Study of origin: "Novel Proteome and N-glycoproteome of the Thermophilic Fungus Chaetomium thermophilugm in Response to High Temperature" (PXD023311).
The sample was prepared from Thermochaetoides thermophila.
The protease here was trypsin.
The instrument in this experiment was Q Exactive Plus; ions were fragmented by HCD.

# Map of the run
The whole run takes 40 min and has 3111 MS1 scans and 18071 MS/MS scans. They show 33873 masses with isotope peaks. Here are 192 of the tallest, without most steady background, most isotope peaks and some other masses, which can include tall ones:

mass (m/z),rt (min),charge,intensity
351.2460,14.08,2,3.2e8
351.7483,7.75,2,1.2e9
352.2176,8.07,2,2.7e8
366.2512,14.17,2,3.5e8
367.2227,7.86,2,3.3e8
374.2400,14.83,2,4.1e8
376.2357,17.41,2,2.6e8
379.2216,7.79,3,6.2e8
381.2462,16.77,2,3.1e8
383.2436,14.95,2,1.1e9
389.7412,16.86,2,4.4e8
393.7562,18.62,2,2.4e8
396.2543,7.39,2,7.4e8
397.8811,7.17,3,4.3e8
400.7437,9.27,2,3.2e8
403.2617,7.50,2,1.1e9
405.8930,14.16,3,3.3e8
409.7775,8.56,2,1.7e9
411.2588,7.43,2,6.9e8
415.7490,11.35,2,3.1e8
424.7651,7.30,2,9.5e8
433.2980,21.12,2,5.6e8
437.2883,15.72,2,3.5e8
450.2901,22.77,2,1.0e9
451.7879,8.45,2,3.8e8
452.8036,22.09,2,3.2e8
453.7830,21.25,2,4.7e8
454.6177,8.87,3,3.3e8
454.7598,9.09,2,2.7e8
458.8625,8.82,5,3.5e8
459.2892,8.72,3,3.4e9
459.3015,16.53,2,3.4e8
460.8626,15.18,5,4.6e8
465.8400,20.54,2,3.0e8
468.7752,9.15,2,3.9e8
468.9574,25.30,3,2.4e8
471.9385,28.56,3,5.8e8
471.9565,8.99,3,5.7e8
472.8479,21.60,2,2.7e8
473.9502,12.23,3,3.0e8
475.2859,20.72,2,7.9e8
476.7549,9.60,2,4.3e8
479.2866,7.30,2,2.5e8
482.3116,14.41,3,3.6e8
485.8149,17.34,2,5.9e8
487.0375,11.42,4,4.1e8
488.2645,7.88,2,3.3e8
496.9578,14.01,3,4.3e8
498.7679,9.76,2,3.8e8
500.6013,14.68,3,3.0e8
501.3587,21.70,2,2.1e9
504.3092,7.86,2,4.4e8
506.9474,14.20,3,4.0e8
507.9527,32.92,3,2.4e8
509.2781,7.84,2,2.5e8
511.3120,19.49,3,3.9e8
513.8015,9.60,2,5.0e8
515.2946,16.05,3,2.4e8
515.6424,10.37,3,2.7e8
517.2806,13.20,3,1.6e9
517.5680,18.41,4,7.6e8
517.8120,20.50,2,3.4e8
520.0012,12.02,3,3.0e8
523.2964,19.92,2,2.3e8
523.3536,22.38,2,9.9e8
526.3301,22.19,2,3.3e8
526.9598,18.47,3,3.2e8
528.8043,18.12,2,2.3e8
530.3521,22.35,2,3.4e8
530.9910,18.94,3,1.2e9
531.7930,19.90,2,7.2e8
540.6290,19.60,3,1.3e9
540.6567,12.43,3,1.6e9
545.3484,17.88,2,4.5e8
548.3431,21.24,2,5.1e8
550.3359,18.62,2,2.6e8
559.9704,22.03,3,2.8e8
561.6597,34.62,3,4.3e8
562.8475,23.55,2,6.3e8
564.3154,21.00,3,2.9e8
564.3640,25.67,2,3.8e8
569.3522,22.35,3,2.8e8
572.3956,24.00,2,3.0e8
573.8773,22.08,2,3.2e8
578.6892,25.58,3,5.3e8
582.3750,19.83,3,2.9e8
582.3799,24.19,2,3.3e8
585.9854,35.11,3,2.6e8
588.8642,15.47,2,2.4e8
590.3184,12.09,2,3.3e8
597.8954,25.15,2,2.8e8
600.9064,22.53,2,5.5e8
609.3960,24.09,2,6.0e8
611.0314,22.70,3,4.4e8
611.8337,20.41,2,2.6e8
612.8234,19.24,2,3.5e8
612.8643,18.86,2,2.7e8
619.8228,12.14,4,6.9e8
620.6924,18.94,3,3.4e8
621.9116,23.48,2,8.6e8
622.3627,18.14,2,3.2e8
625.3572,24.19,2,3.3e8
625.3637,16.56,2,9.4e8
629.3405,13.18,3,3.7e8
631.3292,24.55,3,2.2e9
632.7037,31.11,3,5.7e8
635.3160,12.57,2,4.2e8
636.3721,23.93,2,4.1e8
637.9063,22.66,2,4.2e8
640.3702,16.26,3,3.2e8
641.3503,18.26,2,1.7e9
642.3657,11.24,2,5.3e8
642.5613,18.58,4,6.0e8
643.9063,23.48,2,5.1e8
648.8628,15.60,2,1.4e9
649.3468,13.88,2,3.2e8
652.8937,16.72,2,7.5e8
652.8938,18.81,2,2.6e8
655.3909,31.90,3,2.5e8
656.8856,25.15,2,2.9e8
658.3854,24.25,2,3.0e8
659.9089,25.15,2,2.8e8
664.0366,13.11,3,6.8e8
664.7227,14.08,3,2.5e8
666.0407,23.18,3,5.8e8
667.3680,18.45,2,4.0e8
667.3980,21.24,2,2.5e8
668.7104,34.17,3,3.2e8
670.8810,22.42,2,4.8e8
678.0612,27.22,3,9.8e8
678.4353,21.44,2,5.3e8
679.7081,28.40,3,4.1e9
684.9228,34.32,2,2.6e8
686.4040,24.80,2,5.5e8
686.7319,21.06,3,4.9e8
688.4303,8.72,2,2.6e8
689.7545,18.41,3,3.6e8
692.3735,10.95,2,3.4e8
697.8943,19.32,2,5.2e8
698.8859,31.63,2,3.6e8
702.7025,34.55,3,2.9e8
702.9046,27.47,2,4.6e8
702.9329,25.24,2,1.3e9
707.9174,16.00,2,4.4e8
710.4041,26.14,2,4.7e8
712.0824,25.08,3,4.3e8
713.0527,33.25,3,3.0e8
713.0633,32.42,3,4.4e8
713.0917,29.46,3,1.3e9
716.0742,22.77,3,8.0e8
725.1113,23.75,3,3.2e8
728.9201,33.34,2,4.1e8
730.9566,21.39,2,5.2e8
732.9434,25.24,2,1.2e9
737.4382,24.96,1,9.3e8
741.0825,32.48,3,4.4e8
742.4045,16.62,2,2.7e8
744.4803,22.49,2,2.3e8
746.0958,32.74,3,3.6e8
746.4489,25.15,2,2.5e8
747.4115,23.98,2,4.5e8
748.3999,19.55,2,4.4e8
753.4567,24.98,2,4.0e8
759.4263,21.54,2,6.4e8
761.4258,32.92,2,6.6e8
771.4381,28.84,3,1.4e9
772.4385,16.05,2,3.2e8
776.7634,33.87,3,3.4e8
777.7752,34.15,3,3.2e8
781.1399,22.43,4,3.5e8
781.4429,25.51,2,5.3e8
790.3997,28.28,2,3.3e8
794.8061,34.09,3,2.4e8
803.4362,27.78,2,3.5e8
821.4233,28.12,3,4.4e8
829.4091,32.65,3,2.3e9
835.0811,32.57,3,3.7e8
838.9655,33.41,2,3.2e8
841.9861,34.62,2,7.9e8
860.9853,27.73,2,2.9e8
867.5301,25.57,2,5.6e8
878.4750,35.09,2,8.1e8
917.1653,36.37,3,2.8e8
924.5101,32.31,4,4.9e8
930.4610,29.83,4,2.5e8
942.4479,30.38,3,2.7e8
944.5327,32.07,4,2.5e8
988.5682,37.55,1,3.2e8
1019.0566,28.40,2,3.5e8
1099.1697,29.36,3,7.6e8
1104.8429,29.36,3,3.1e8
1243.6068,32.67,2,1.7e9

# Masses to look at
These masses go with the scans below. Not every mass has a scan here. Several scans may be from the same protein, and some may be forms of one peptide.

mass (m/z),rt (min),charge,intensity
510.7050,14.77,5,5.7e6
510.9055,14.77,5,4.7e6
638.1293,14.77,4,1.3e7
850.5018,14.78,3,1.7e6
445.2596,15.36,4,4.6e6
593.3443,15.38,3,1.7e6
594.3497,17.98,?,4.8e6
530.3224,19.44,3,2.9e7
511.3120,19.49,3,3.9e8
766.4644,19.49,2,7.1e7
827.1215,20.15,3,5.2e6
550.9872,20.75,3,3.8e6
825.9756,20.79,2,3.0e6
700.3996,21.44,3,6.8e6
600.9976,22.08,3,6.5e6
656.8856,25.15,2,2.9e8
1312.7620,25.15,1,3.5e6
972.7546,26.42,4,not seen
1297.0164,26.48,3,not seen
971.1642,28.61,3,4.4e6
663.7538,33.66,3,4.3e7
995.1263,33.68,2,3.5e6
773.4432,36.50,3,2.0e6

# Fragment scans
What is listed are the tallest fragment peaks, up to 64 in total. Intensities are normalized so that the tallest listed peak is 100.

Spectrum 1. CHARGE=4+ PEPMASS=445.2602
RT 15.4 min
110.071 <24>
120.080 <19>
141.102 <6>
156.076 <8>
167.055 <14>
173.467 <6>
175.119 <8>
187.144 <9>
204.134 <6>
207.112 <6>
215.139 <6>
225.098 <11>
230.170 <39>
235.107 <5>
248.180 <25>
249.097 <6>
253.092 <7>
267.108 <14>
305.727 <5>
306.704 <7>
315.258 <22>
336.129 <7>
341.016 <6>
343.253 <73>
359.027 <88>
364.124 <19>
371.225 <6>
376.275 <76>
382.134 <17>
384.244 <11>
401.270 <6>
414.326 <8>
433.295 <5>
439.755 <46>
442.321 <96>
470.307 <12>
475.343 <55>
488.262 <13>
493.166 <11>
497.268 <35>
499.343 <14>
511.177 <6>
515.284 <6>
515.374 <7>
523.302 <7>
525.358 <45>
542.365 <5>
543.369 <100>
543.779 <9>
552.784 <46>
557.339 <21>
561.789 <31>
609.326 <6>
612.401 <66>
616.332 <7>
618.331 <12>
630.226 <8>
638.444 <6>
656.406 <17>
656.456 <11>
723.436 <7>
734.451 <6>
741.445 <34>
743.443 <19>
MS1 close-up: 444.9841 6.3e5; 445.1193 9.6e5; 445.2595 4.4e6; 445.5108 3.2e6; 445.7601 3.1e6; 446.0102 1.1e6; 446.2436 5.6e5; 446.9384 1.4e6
Ions assigned: 376.28: y1 | 475.34: y2 | 612.40: y3 | 306.70: y3²⁺ | 741.45: y4 | 371.23: y4²⁺ | 439.76: y5²⁺ | 497.27: y6²⁺ | 561.79: y7²⁺ | 618.33: y8²⁺ | 343.25: b1 | 442.32: b2 | 543.37: b3 | 656.46: b4 | 723.44: y4-H2O | 488.26: y6-H2O²⁺ | 552.78: y7-H2O²⁺ | 609.33: y8-H2O²⁺ | 525.36: b3-H2O | 638.44: b4-H2O | 315.26: a1 | 414.33: a2 | 515.37: a3 | 187.14: internal TL-CO | 215.14: internal TL | 225.10: internal N[Deamidated]H-CO | 249.10: internal HE-H2O | 253.09: internal N[Deamidated]H | 267.11: internal HE | 364.12: internal EN[Deamidated]H-H2O | 382.13: internal EN[Deamidated]H | 511.18: internal EN[Deamidated]HE | 110.07: immonium H | 230.17: cleaved tag
Match: [TMT6plex]-IVTLEN[Deamidated]HEHVK[TMT6plex] (confidence 98%)

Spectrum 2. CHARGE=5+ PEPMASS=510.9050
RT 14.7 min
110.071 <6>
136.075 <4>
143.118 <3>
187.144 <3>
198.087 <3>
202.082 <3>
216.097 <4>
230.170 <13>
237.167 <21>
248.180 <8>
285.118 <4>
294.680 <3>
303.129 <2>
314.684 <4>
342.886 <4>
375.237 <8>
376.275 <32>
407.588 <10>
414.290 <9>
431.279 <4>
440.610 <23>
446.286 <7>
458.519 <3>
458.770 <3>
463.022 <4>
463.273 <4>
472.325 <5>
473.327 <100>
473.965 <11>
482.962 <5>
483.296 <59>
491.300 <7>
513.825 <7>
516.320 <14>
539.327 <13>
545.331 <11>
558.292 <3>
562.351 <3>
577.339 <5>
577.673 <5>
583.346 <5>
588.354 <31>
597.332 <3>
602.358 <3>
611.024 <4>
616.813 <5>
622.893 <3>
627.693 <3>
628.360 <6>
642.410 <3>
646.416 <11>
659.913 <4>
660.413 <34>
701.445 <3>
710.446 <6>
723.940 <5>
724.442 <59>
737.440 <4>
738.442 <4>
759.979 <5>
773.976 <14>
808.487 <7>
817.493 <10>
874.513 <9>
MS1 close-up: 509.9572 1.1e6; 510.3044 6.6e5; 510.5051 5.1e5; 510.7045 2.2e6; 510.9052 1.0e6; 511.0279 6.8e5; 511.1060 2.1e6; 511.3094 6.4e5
Ions assigned: 376.28: y1 | 473.33: y2 | 237.17: y2²⁺ | 588.35: y3 | 294.68: y3²⁺ | 458.77: y6²⁺ | 513.83: b5²⁺ | 342.89: b5³⁺ | 562.35: b6²⁺ | 375.24: b6³⁺ | 407.59: b7³⁺ | 660.41: b8²⁺ | 440.61: b8³⁺ | 724.44: b9²⁺ | 483.30: b9³⁺ | 773.98: b10²⁺ | 516.32: b10³⁺ | 817.49: b11²⁺ | 545.33: b11³⁺ | 874.51: b12²⁺ | 583.35: b12³⁺ | 808.49: b11-H2O²⁺ | 198.09: internal NT-H2O | 202.08: internal SN | 216.10: internal NT | 285.12: internal SNT-H2O | 303.13: internal SNT | 230.17: cleaved tag
Match: [TMT6plex]-K[TMT6plex]GRPEPPVQVSNTIDPK[TMT6plex] isolated at M+1 (confidence 99%)

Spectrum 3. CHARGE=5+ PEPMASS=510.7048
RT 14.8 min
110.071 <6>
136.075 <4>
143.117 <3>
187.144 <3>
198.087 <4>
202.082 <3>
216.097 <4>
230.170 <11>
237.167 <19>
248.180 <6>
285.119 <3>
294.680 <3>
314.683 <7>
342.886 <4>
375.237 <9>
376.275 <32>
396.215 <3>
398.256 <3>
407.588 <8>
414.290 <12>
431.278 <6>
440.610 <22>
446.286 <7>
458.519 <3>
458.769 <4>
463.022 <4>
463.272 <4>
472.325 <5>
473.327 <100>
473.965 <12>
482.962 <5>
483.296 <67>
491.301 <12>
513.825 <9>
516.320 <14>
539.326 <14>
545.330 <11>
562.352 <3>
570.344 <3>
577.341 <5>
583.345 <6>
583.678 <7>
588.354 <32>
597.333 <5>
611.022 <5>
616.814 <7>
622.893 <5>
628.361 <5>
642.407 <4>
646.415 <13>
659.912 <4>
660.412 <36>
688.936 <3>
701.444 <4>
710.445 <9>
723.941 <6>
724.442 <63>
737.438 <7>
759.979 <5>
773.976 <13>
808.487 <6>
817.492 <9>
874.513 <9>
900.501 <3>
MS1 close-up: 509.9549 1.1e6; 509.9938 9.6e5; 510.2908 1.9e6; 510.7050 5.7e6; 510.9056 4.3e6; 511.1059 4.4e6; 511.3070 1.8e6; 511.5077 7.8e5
Ions assigned: 376.28: y1 | 473.33: y2 | 237.17: y2²⁺ | 588.35: y3 | 294.68: y3²⁺ | 701.44: y4 | 458.77: y6²⁺ | 513.83: b5²⁺ | 342.89: b5³⁺ | 562.35: b6²⁺ | 375.24: b6³⁺ | 407.59: b7³⁺ | 660.41: b8²⁺ | 440.61: b8³⁺ | 724.44: b9²⁺ | 483.30: b9³⁺ | 773.98: b10²⁺ | 516.32: b10³⁺ | 817.49: b11²⁺ | 545.33: b11³⁺ | 874.51: b12²⁺ | 583.35: b12³⁺ | 570.34: y3-H2O | 808.49: b11-H2O²⁺ | 198.09: internal NT-H2O | 202.08: internal SN | 216.10: internal NT | 230.17: cleaved tag | 583.68: b12³⁺ 13C
Match: [TMT6plex]-K[TMT6plex]GRPEPPVQVSNTIDPK[TMT6plex] (confidence 99%)

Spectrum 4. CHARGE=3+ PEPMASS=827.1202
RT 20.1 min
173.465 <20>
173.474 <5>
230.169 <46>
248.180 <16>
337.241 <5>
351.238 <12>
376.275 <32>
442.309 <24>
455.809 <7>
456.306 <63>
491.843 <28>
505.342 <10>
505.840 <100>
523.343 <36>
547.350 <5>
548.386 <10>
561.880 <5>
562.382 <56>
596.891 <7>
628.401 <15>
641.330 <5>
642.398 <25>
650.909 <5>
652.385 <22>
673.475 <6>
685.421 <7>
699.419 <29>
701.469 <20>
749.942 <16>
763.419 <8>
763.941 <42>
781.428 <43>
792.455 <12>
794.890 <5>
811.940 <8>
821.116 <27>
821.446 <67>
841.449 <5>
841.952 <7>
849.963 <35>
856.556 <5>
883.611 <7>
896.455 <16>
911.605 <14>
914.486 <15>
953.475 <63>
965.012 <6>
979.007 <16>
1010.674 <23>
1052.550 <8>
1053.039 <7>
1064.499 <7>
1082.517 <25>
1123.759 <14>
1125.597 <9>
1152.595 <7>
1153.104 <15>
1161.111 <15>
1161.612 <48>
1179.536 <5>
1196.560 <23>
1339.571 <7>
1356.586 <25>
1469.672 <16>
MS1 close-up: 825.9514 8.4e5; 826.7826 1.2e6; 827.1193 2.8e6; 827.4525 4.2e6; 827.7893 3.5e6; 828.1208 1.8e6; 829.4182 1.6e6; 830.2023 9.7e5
Ions assigned: 376.28: y1 | 523.34: y2 | 652.39: y3 | 781.43: y4 | 896.46: y5 | 953.48: y6 | 1082.52: y7 | 1196.56: y8 | 1356.59: y9 | 1469.67: y10 | 701.47: b3 | 351.24: b3²⁺ | 911.61: b5 | 456.31: b5²⁺ | 1010.67: b6 | 505.84: b6²⁺ | 1123.76: b7 | 562.38: b7²⁺ | 642.40: b8²⁺ | 699.42: b9²⁺ | 763.94: b10²⁺ | 792.46: b11²⁺ | 849.96: b12²⁺ | 914.49: b13²⁺ | 979.01: b14²⁺ | 1052.55: b15²⁺ | 763.42: y4-H2O | 1064.50: y7-H2O | 1179.54: y8-NH3 | 1339.57: y9-NH3 | 841.45: b12-NH3²⁺ | 673.48: a3 | 883.61: a5 | 821.12: parent-H2O³⁺ | 821.45: parent-NH3³⁺ | 230.17: cleaved tag | 841.95: b12-NH3²⁺ 13C
Match: [TMT6plex]-GGK[TMT6plex]PIVIC[Carbamidomethyl]NEGDEEFK[TMT6plex] (confidence 99%)

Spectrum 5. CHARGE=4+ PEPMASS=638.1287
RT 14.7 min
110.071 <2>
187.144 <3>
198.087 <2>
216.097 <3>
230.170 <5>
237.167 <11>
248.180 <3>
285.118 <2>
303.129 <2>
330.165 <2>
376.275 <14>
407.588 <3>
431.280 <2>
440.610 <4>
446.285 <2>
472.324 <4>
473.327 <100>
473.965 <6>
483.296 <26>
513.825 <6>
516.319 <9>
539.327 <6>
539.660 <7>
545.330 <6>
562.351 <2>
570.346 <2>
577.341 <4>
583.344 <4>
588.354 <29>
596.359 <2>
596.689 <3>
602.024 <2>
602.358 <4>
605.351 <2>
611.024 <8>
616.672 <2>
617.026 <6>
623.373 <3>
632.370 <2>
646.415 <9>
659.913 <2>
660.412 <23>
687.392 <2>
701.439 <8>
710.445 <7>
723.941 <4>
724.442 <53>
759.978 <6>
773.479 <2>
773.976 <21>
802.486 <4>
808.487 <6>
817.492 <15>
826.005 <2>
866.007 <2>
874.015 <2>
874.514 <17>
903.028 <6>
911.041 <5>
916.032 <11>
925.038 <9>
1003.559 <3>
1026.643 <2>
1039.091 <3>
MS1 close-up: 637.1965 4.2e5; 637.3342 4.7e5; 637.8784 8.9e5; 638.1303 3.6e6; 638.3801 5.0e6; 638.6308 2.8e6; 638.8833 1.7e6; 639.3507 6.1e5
The same neutral mass as scan 3, in a different charge state and at about the same time. Recurring here: that scan's b11³⁺, b12²⁺, b12³⁺, y1, y2, y2²⁺, y3 and y4.
Ions assigned: 376.28: y1 | 473.33: y2 | 237.17: y2²⁺ | 588.35: y3 | 701.44: y4 | 802.49: y5 | 1003.56: y7 | 1026.64: b5 | 513.83: b5²⁺ | 562.35: b6²⁺ | 407.59: b7³⁺ | 660.41: b8²⁺ | 440.61: b8³⁺ | 724.44: b9²⁺ | 483.30: b9³⁺ | 773.98: b10²⁺ | 516.32: b10³⁺ | 817.49: b11²⁺ | 545.33: b11³⁺ | 874.51: b12²⁺ | 583.34: b12³⁺ | 925.04: b13²⁺ | 617.03: b13³⁺ | 1039.09: b15²⁺ | 570.35: y3-H2O | 808.49: b11-H2O²⁺ | 866.01: b12-NH3²⁺ | 916.03: b13-H2O²⁺ | 198.09: internal NT-H2O | 216.10: internal NT | 285.12: internal SNT-H2O | 303.13: internal SNT | 330.17: internal TID | 230.17: cleaved tag
Match: [TMT6plex]-K[TMT6plex]GRPEPPVQVSNTIDPK[TMT6plex] (confidence 99%)

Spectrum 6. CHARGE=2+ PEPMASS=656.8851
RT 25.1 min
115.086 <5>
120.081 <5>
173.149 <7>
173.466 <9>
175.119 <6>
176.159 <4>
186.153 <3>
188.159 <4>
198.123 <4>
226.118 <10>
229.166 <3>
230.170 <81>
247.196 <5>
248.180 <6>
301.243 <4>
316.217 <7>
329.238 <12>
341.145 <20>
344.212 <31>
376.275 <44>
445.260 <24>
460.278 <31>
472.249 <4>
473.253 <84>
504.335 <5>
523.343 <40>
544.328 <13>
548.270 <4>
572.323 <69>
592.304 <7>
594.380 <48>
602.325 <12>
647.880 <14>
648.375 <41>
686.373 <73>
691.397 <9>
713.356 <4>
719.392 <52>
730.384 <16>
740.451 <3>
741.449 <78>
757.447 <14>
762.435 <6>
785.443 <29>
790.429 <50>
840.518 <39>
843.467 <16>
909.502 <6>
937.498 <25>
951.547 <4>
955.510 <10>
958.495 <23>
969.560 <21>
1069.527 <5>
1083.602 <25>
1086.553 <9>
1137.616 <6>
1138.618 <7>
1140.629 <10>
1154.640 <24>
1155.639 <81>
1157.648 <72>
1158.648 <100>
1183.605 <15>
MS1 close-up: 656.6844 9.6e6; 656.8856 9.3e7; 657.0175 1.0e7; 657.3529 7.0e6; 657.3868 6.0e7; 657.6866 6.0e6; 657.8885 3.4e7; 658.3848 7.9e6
Ions assigned: 376.28: y1 | 523.34: y2 | 594.38: y3 | 741.45: y4 | 840.52: y5 | 969.56: y6 | 344.21: b1 | 473.25: b2 | 572.32: b3 | 719.39: b4 | 790.43: b5 | 937.50: b6 | 951.55: y6-H2O | 316.22: a1 | 445.26: a2 | 544.33: a3 | 691.40: a4 | 762.44: a5 | 909.50: a6 | 647.88: parent-H2O²⁺ | 648.38: parent-NH3²⁺ | 120.08: immonium F | 230.17: cleaved tag
Match: [TMT6plex]-NEVFAFK[TMT6plex] (confidence 99%)

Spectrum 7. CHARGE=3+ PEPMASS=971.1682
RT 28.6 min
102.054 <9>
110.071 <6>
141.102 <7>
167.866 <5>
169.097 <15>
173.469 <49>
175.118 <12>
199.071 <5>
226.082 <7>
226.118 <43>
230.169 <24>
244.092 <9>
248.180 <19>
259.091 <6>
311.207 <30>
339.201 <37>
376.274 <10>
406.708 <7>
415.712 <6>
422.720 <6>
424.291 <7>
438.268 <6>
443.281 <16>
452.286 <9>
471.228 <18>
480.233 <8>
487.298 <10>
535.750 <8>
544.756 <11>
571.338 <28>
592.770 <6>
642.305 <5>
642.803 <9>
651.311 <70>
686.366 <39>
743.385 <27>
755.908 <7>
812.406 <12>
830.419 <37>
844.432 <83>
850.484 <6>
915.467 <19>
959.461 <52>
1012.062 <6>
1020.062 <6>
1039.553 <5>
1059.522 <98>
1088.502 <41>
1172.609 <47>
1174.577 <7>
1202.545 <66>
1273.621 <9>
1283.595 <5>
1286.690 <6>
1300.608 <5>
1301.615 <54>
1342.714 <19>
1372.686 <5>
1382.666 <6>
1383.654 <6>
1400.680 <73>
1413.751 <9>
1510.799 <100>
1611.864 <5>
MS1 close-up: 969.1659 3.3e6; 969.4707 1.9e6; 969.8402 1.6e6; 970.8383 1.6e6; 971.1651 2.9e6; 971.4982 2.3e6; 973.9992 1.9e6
Ions assigned: 175.12: y1 | 487.30: y4 | 844.43: y7 | 422.72: y7²⁺ | 915.47: y8 | 1059.52: y10 | 1172.61: y11 | 1342.71: y13 | 1413.75: y14 | 1510.80: y15 | 755.91: y15²⁺ | 443.28: b2 | 571.34: b3 | 686.37: b4 | 743.39: b5 | 830.42: b6 | 959.46: b7 | 1088.50: b8 | 1202.55: b9 | 1301.62: b10 | 1400.68: b11 | 812.41: b6-H2O | 1283.60: b10-H2O | 1382.67: b11-H2O | 1383.65: b11-NH3 | 1273.62: a10 | 1372.69: a11 | 141.10: internal PA-CO | 169.10: internal PA | 226.12: internal PAG | 244.09: internal QD | 259.09: internal EE | 339.20: internal PAGL | 452.29: internal PAGLI | 471.23: internal PMEL | 102.05: immonium E | 230.17: cleaved tag
Match: [TMT6plex]-NVQDGSEENVVPAGLISGAPMELQAR isolated at M+1 (confidence 99%)

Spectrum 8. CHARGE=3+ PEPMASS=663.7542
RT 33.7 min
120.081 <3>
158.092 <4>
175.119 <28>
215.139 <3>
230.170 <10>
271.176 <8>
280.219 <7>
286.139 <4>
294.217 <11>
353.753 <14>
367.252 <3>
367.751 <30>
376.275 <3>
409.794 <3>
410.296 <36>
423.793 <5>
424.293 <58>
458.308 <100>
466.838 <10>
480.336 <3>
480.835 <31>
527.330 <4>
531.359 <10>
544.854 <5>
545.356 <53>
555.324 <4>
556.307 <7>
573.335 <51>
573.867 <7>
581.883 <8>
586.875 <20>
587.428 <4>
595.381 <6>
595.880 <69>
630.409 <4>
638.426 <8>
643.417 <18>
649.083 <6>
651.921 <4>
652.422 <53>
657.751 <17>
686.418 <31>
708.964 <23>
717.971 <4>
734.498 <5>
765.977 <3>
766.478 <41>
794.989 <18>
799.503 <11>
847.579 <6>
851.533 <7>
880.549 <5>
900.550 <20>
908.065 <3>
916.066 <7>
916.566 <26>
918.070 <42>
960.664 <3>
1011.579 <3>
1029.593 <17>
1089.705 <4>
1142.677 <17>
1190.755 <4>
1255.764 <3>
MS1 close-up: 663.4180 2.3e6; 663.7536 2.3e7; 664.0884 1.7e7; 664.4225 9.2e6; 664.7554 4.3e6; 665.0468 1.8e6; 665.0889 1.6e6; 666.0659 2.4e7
Ions assigned: 175.12: y1 | 458.31: y4 | 573.34: y5 | 686.42: y6 | 799.50: y7 | 900.55: y8 | 1029.59: y9 | 1142.68: y10 | 1255.76: y11 | 587.43: b1 | 294.22: b1²⁺ | 734.50: b2 | 367.75: b2²⁺ | 847.58: b3 | 424.29: b3²⁺ | 960.66: b4 | 480.84: b4²⁺ | 1089.71: b5 | 545.36: b5²⁺ | 1190.76: b6 | 595.88: b6²⁺ | 652.42: b7²⁺ | 708.96: b8²⁺ | 766.48: b9²⁺ | 794.99: b10²⁺ | 851.53: b11²⁺ | 908.07: b12²⁺ | 158.09: y1-NH3 | 271.18: y2-NH3 | 556.31: y5-NH3 | 1011.58: y9-H2O | 586.88: b6-H2O²⁺ | 643.42: b7-H2O²⁺ | 657.75: parent-H2O³⁺ | 215.14: internal TL | 286.14: internal IN[Deamidated]G | 120.08: immonium F | 230.17: cleaved tag
Match: [TMT6plex]-K[TMT6plex]FIIETLIN[Deamidated]GLLR (confidence 99%)

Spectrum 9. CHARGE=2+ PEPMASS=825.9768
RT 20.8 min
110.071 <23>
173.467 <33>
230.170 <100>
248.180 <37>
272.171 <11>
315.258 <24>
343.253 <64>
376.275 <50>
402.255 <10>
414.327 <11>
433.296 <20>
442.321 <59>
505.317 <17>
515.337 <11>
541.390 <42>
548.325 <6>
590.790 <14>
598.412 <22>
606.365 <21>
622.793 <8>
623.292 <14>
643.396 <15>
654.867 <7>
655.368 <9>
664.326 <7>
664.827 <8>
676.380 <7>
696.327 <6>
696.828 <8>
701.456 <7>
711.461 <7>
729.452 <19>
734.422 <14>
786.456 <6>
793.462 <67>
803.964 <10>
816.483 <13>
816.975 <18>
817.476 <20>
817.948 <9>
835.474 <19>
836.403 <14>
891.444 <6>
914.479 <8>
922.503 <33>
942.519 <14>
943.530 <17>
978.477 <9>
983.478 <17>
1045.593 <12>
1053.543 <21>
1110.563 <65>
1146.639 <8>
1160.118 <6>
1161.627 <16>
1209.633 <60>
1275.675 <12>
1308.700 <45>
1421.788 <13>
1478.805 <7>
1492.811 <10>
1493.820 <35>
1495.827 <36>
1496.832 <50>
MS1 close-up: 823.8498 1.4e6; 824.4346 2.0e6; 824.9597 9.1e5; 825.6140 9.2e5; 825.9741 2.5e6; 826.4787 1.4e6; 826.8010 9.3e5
Ions assigned: 376.28: y1 | 505.32: y2 | 606.37: y3 | 734.42: y4 | 835.47: y5 | 922.50: y6 | 1053.54: y7 | 1110.56: y8 | 1209.63: y9 | 1308.70: y10 | 343.25: b1 | 442.32: b2 | 541.39: b3 | 598.41: b4 | 729.45: b5 | 816.48: b6 | 1045.59: b8 | 1146.64: b9 | 1275.68: b10 | 315.26: a1 | 414.33: a2 | 701.46: a5 | 816.98: parent-H2O²⁺ | 230.17: cleaved tag | 817.48: parent-H2O²⁺ 13C
Match: [TMT6plex]-LVVGMSTQTEK[TMT6plex] (confidence 99%)

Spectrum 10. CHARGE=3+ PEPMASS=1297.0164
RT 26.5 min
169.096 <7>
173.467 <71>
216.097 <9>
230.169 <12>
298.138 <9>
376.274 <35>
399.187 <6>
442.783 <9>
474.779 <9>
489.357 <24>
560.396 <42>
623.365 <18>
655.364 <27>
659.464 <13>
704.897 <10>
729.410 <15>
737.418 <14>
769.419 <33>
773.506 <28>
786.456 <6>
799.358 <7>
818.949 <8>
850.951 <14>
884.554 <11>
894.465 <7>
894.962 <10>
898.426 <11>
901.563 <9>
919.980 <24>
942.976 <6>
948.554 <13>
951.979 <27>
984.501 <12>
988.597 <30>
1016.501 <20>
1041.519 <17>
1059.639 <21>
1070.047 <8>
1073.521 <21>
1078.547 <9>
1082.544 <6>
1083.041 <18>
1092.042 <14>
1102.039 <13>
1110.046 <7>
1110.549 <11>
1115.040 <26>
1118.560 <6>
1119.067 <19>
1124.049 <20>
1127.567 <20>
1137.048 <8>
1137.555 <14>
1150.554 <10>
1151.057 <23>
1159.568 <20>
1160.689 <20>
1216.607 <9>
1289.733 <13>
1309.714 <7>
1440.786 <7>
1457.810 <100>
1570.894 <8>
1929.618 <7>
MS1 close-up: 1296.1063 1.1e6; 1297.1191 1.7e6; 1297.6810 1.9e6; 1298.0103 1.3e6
Ions assigned: 376.27: y1 | 489.36: y2 | 560.40: y3 | 659.46: y4 | 773.51: y5 | 901.56: y6 | 988.60: y7 | 1059.64: y8 | 1160.69: y9 | 1289.73: y10 | 1457.81: y12 | 729.41: y12²⁺ | 1570.89: y13 | 948.55: b4 | 474.78: b4²⁺ | 1309.71: b7 | 655.36: b7²⁺ | 704.90: b8²⁺ | 769.42: b9²⁺ | 850.95: b10²⁺ | 894.47: b11²⁺ | 951.98: b12²⁺ | 1016.50: b13²⁺ | 1073.52: b14²⁺ | 1124.05: b15²⁺ | 1159.57: b16²⁺ | 1440.79: y12-NH3 | 884.55: b4-CH4SO | 942.98: b12-H2O²⁺ | 1115.04: b15-H2O²⁺ | 1150.55: b16-H2O²⁺ | 1151.06: b16-NH3²⁺ | 169.10: internal PA | 216.10: internal NT | 298.14: internal PAE | 399.19: internal PAET | 230.17: cleaved tag | 894.96: b11²⁺ 13C
Match: [TMT6plex]-M[Oxidation]K[TMT6plex]VDFVDVEYSDENTALPAETASQNVALK[TMT6plex] isolated at M+1 (confidence 90%)

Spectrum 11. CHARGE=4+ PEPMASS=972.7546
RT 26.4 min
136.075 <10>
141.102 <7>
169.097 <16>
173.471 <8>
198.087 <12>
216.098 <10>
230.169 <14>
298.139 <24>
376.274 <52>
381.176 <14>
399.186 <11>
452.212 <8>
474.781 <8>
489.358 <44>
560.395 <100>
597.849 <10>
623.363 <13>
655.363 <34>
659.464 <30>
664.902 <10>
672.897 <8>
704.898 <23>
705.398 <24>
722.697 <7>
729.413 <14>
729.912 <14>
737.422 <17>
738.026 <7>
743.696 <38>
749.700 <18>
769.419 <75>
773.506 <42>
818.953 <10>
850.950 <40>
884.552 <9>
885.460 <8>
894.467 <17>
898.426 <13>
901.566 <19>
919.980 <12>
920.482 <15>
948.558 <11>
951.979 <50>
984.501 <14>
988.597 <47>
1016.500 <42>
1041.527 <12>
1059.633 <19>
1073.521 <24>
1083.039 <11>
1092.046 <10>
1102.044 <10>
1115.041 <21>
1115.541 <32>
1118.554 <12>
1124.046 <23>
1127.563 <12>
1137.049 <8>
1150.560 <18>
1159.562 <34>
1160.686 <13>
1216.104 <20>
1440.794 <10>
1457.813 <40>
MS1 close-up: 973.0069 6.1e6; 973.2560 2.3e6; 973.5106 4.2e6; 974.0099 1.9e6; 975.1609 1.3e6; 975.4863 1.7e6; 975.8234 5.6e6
Ions assigned: 376.27: y1 | 489.36: y2 | 560.40: y3 | 659.46: y4 | 773.51: y5 | 901.57: y6 | 988.60: y7 | 1059.63: y8 | 1160.69: y9 | 1457.81: y12 | 729.41: y12²⁺ | 948.56: b4 | 474.78: b4²⁺ | 597.85: b6²⁺ | 655.36: b7²⁺ | 704.90: b8²⁺ | 769.42: b9²⁺ | 850.95: b10²⁺ | 894.47: b11²⁺ | 951.98: b12²⁺ | 1016.50: b13²⁺ | 1073.52: b14²⁺ | 1124.05: b15²⁺ | 1159.56: b16²⁺ | 1216.10: b17²⁺ | 1440.79: y12-NH3 | 885.46: b11-H2O²⁺ | 1115.04: b15-H2O²⁺ | 1115.54: b15-NH3²⁺ | 1150.56: b16-H2O²⁺ | 141.10: internal PA-CO | 169.10: internal PA | 198.09: internal NT-H2O | 216.10: internal NT | 298.14: internal PAE | 399.19: internal PAET | 136.08: immonium Y | 230.17: cleaved tag | 705.40: b8²⁺ 13C | 729.91: y12²⁺ 13C
Match: [TMT6plex]-M[Oxidation]K[TMT6plex]VDFVDVEYSDENTALPAETASQNVALK[TMT6plex] (confidence 99%)

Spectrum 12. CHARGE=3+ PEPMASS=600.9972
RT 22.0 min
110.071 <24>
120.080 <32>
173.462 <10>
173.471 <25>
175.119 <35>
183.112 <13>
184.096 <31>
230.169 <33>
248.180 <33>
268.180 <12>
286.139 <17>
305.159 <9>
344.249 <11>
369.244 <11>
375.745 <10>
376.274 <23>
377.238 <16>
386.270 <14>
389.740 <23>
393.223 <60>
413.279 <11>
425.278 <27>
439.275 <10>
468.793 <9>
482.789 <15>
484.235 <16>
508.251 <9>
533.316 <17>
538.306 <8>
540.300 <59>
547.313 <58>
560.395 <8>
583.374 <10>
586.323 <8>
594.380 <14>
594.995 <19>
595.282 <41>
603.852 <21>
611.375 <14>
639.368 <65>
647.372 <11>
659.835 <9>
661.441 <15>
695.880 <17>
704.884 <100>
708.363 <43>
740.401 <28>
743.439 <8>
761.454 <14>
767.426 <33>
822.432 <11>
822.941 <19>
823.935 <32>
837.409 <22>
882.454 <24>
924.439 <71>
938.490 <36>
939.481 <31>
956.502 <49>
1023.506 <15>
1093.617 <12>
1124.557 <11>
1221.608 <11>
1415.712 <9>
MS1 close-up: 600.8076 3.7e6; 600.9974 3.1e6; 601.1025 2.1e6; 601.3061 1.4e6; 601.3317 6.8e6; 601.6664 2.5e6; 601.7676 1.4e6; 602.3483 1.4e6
Ions assigned: 175.12: y1 | 393.22: y3 | 508.25: y4 | 595.28: y5 | 708.36: y6 | 837.41: y7 | 924.44: y8 | 1023.51: y9 | 1124.56: y10 | 1221.61: y11 | 659.84: y12²⁺ | 1415.71: y13 | 386.27: b1 | 389.74: b5²⁺ | 439.28: b6²⁺ | 482.79: b7²⁺ | 1093.62: b8 | 547.31: b8²⁺ | 603.85: b9²⁺ | 647.37: b10²⁺ | 704.88: b11²⁺ | 740.40: b12²⁺ | 305.16: y2-NH3 | 761.45: b5-NH3 | 538.31: b8-H2O²⁺ | 695.88: b11-H2O²⁺ | 595.00: parent-H2O³⁺ | 120.08: immonium F | 230.17: cleaved tag
Match: [TMT6plex]-RPPPTVSEISDAFR (confidence 99%)

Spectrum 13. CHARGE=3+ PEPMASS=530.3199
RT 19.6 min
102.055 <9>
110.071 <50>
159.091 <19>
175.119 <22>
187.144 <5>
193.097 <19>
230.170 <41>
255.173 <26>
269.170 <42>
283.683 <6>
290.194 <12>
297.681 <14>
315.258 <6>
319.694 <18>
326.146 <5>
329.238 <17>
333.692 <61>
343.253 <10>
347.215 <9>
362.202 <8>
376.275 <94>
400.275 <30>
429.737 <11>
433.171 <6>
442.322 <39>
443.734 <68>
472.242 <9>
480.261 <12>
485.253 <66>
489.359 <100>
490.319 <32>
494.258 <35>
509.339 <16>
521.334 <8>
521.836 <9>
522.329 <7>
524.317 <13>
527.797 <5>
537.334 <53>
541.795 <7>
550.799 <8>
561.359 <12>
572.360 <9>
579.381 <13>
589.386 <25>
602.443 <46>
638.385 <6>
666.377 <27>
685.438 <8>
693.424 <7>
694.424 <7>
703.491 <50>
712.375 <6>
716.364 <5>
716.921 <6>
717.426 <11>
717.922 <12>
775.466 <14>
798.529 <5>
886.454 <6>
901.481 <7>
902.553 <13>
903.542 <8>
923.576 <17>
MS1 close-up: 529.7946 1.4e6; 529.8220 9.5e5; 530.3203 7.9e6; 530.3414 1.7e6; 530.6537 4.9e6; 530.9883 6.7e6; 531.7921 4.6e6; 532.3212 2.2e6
Ions assigned: none
Match: unassigned

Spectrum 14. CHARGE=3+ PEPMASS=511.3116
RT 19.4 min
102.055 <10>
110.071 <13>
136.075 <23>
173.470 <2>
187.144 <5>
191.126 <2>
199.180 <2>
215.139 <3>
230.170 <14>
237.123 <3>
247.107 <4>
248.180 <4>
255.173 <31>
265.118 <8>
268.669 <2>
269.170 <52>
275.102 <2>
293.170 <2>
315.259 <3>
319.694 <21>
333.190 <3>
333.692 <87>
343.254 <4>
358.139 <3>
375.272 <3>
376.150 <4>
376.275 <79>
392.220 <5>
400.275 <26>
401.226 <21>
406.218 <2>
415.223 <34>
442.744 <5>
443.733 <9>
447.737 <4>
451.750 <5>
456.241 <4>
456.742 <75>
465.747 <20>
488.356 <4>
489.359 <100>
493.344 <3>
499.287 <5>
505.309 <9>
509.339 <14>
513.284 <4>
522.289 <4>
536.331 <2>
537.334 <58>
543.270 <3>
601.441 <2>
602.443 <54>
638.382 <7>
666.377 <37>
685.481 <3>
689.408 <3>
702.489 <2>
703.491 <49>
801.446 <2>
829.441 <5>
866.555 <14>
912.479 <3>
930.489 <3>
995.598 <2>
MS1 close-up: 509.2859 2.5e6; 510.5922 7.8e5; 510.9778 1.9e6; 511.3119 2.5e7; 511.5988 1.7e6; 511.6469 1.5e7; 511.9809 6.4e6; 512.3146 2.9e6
Ions assigned: 376.28: y1 | 489.36: y2 | 602.44: y3 | 703.49: y4 | 866.56: y5 | 995.60: y6 | 343.25: b1 | 400.28: b2 | 537.33: b3 | 269.17: b3²⁺ | 666.38: b4 | 333.69: b4²⁺ | 829.44: b5 | 415.22: b5²⁺ | 930.49: b6 | 465.75: b6²⁺ | 522.29: b7²⁺ | 685.48: y4-H2O | 406.22: b5-H2O²⁺ | 912.48: b6-H2O | 456.74: b6-H2O²⁺ | 513.28: b7-H2O²⁺ | 315.26: a1 | 509.34: a3 | 638.38: a4 | 801.45: a5 | 505.31: parent-H2O³⁺ | 187.14: internal TL-CO | 215.14: internal TL | 237.12: internal YT-CO | 247.11: internal YT-H2O | 265.12: internal YT | 102.06: immonium E | 110.07: immonium H | 136.08: immonium Y | 230.17: cleaved tag
Match: [TMT6plex]-IGHEYTLIK[TMT6plex] (confidence 99%)

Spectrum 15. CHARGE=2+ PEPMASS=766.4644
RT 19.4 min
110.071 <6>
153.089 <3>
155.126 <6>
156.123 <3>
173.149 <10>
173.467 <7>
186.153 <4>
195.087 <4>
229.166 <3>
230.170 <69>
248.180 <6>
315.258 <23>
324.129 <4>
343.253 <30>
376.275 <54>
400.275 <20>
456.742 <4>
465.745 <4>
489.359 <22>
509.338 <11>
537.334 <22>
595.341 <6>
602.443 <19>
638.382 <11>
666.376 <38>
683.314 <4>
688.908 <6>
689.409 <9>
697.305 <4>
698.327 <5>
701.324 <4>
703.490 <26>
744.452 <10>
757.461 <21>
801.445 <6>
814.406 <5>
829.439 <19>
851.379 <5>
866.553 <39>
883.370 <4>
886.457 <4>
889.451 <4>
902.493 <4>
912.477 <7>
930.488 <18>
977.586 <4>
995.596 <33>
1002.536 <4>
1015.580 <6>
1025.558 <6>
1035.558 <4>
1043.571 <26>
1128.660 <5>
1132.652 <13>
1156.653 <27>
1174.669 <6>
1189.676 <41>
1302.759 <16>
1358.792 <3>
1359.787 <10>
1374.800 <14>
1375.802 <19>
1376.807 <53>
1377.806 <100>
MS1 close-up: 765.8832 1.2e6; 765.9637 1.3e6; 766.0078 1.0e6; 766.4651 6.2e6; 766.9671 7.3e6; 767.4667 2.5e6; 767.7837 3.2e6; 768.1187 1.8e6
Same neutral mass as scan 14, in a different charge state and at about the same time. Recurring here: that scan's b6, b6²⁺, y1, y2, y3, y4, y5 and y6.
Ions assigned: 376.28: y1 | 489.36: y2 | 602.44: y3 | 703.49: y4 | 866.55: y5 | 995.60: y6 | 1132.65: y7 | 1189.68: y8 | 595.34: y8²⁺ | 343.25: b1 | 400.28: b2 | 537.33: b3 | 666.38: b4 | 829.44: b5 | 930.49: b6 | 465.75: b6²⁺ | 1043.57: b7 | 1156.65: b8 | 977.59: y6-H2O | 912.48: b6-H2O | 456.74: b6-H2O²⁺ | 1025.56: b7-H2O | 315.26: a1 | 509.34: a3 | 638.38: a4 | 801.45: a5 | 902.49: a6 | 1015.58: a7 | 1128.66: a8 | 757.46: parent-H2O²⁺ | 195.09: internal GH | 324.13: internal GHE | 110.07: immonium H | 230.17: cleaved tag
Match: [TMT6plex]-IGHEYTLIK[TMT6plex] (confidence 99%)

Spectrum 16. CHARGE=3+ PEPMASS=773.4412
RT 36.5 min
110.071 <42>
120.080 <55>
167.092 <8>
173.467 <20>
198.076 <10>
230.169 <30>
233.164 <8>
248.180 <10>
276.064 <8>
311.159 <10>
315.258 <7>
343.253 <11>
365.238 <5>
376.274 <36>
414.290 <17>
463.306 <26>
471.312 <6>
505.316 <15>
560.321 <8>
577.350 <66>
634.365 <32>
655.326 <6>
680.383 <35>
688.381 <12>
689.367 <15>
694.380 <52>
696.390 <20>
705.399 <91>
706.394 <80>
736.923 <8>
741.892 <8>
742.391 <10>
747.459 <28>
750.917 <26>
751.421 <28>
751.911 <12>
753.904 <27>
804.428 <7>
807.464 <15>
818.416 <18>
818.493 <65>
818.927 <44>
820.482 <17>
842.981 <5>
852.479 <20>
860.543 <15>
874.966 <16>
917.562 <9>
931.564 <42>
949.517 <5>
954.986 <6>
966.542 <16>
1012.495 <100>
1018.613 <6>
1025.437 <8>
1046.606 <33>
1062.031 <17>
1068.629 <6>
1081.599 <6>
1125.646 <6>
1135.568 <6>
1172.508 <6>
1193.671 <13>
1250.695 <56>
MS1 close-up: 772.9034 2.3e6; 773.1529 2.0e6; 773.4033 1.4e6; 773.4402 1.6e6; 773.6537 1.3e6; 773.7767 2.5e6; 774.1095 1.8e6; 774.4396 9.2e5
Ions assigned: 376.27: y1 | 505.32: y2 | 705.40: y4 | 931.56: y6 | 1068.63: y7 | 1125.65: y8 | 343.25: b1 | 471.31: b3 | 747.46: b5 | 860.54: b6 | 917.56: b7 | 1046.61: b8 | 1193.67: b9 | 1250.70: b10 | 694.38: b11²⁺ | 750.92: b12²⁺ | 807.46: b13²⁺ | 842.98: b14²⁺ | 315.26: a1 | 1018.61: a8 | 110.07: immonium H | 120.08: immonium F | 230.17: cleaved tag | 751.42: b12²⁺ 13C
Match: [TMT6plex]-IGAYILGEFGHLIAEEK[TMT6plex] (confidence 98%)

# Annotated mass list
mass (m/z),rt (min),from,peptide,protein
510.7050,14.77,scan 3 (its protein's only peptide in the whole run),[TMT6plex]-K[TMT6plex]GRPEPPVQVSNTIDPK[TMT6plex],Actin cytoskeleton-regulatory complex protein SLA1 (G0RZJ6) (rests on one peptide)
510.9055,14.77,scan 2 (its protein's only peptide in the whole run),[TMT6plex]-K[TMT6plex]GRPEPPVQVSNTIDPK[TMT6plex] isolated at M+1,Actin cytoskeleton-regulatory complex protein SLA1 (G0RZJ6) (rests on one peptide)
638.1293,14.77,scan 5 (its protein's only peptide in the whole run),[TMT6plex]-K[TMT6plex]GRPEPPVQVSNTIDPK[TMT6plex],Actin cytoskeleton-regulatory complex protein SLA1 (G0RZJ6) (rests on one peptide)
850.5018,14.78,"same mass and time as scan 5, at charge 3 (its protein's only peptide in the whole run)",[TMT6plex]-K[TMT6plex]GRPEPPVQVSNTIDPK[TMT6plex],Actin cytoskeleton-regulatory complex protein SLA1 (G0RZJ6) (rests on one peptide)
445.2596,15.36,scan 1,[TMT6plex]-IVTLEN[Deamidated]HEHVK[TMT6plex],Inhibitor I9 domain-containing protein (G0S3P0)
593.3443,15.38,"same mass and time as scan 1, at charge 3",[TMT6plex]-IVTLEN[Deamidated]HEHVK[TMT6plex],Inhibitor I9 domain-containing protein (G0S3P0)
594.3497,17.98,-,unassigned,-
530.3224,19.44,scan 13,unassigned,-
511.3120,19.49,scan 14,[TMT6plex]-IGHEYTLIK[TMT6plex],Inhibitor I9 domain-containing protein (G0S3P0)
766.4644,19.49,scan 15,[TMT6plex]-IGHEYTLIK[TMT6plex],Inhibitor I9 domain-containing protein (G0S3P0)
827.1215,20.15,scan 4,[TMT6plex]-GGK[TMT6plex]PIVIC[Carbamidomethyl]NEGDEEFK[TMT6plex],glutamine--fructose-6-phosphate transaminase (isomerizing) (G0RZP9)
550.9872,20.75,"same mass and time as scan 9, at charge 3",[TMT6plex]-LVVGMSTQTEK[TMT6plex],AP-2 complex subunit alpha (G0RY58)
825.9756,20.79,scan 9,[TMT6plex]-LVVGMSTQTEK[TMT6plex],AP-2 complex subunit alpha (G0RY58)
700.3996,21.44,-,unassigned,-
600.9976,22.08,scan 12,[TMT6plex]-RPPPTVSEISDAFR,AP-2 complex subunit alpha (G0RY58)
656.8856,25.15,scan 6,[TMT6plex]-NEVFAFK[TMT6plex],glutamine--fructose-6-phosphate transaminase (isomerizing) (G0RZP9)
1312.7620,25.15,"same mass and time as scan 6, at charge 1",[TMT6plex]-NEVFAFK[TMT6plex],glutamine--fructose-6-phosphate transaminase (isomerizing) (G0RZP9)
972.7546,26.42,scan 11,[TMT6plex]-M[Oxidation]K[TMT6plex]VDFVDVEYSDENTALPAETASQNVALK[TMT6plex],glutamine--fructose-6-phosphate transaminase (isomerizing) (G0RZP9)
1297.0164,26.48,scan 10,[TMT6plex]-M[Oxidation]K[TMT6plex]VDFVDVEYSDENTALPAETASQNVALK[TMT6plex] isolated at M+1,glutamine--fructose-6-phosphate transaminase (isomerizing) (G0RZP9)
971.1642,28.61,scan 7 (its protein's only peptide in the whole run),[TMT6plex]-NVQDGSEENVVPAGLISGAPMELQAR isolated at M+1,"NADH dehydrogenase [ubiquinone] iron-sulfur protein 4, mitochondrial (G0S3Y7) (rests on one peptide)"
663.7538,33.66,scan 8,[TMT6plex]-K[TMT6plex]FIIETLIN[Deamidated]GLLR,glutamine--fructose-6-phosphate transaminase (isomerizing) (G0RZP9)
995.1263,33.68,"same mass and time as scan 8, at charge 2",[TMT6plex]-K[TMT6plex]FIIETLIN[Deamidated]GLLR,glutamine--fructose-6-phosphate transaminase (isomerizing) (G0RZP9)
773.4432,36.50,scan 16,[TMT6plex]-IGAYILGEFGHLIAEEK[TMT6plex],AP-2 complex subunit alpha (G0RY58)

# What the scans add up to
- Scans 1, 14 and 15: 2 peptides of Inhibitor I9 domain-containing protein (CTHT_0030080, G0S3P0, Chaetomium thermophilum). These scans cover residues 31-39 and 50-60 of its 71 residues.
- Scans 4, 6, 8, 10 and 11: 4 peptides of glutamine--fructose-6-phosphate transaminase (isomerizing) (CTHT_0003740, G0RZP9, Chaetomium thermophilum). These scans cover residues 66-78, 97-103, 256-284 and 684-699 of its 752 residues.
- Scans 9, 12 and 16: 3 peptides of AP-2 complex subunit alpha (CTHT_0005520, G0RY58, Chaetomium thermophilum). These scans cover residues 503-519 and 956-980 of its 985 residues.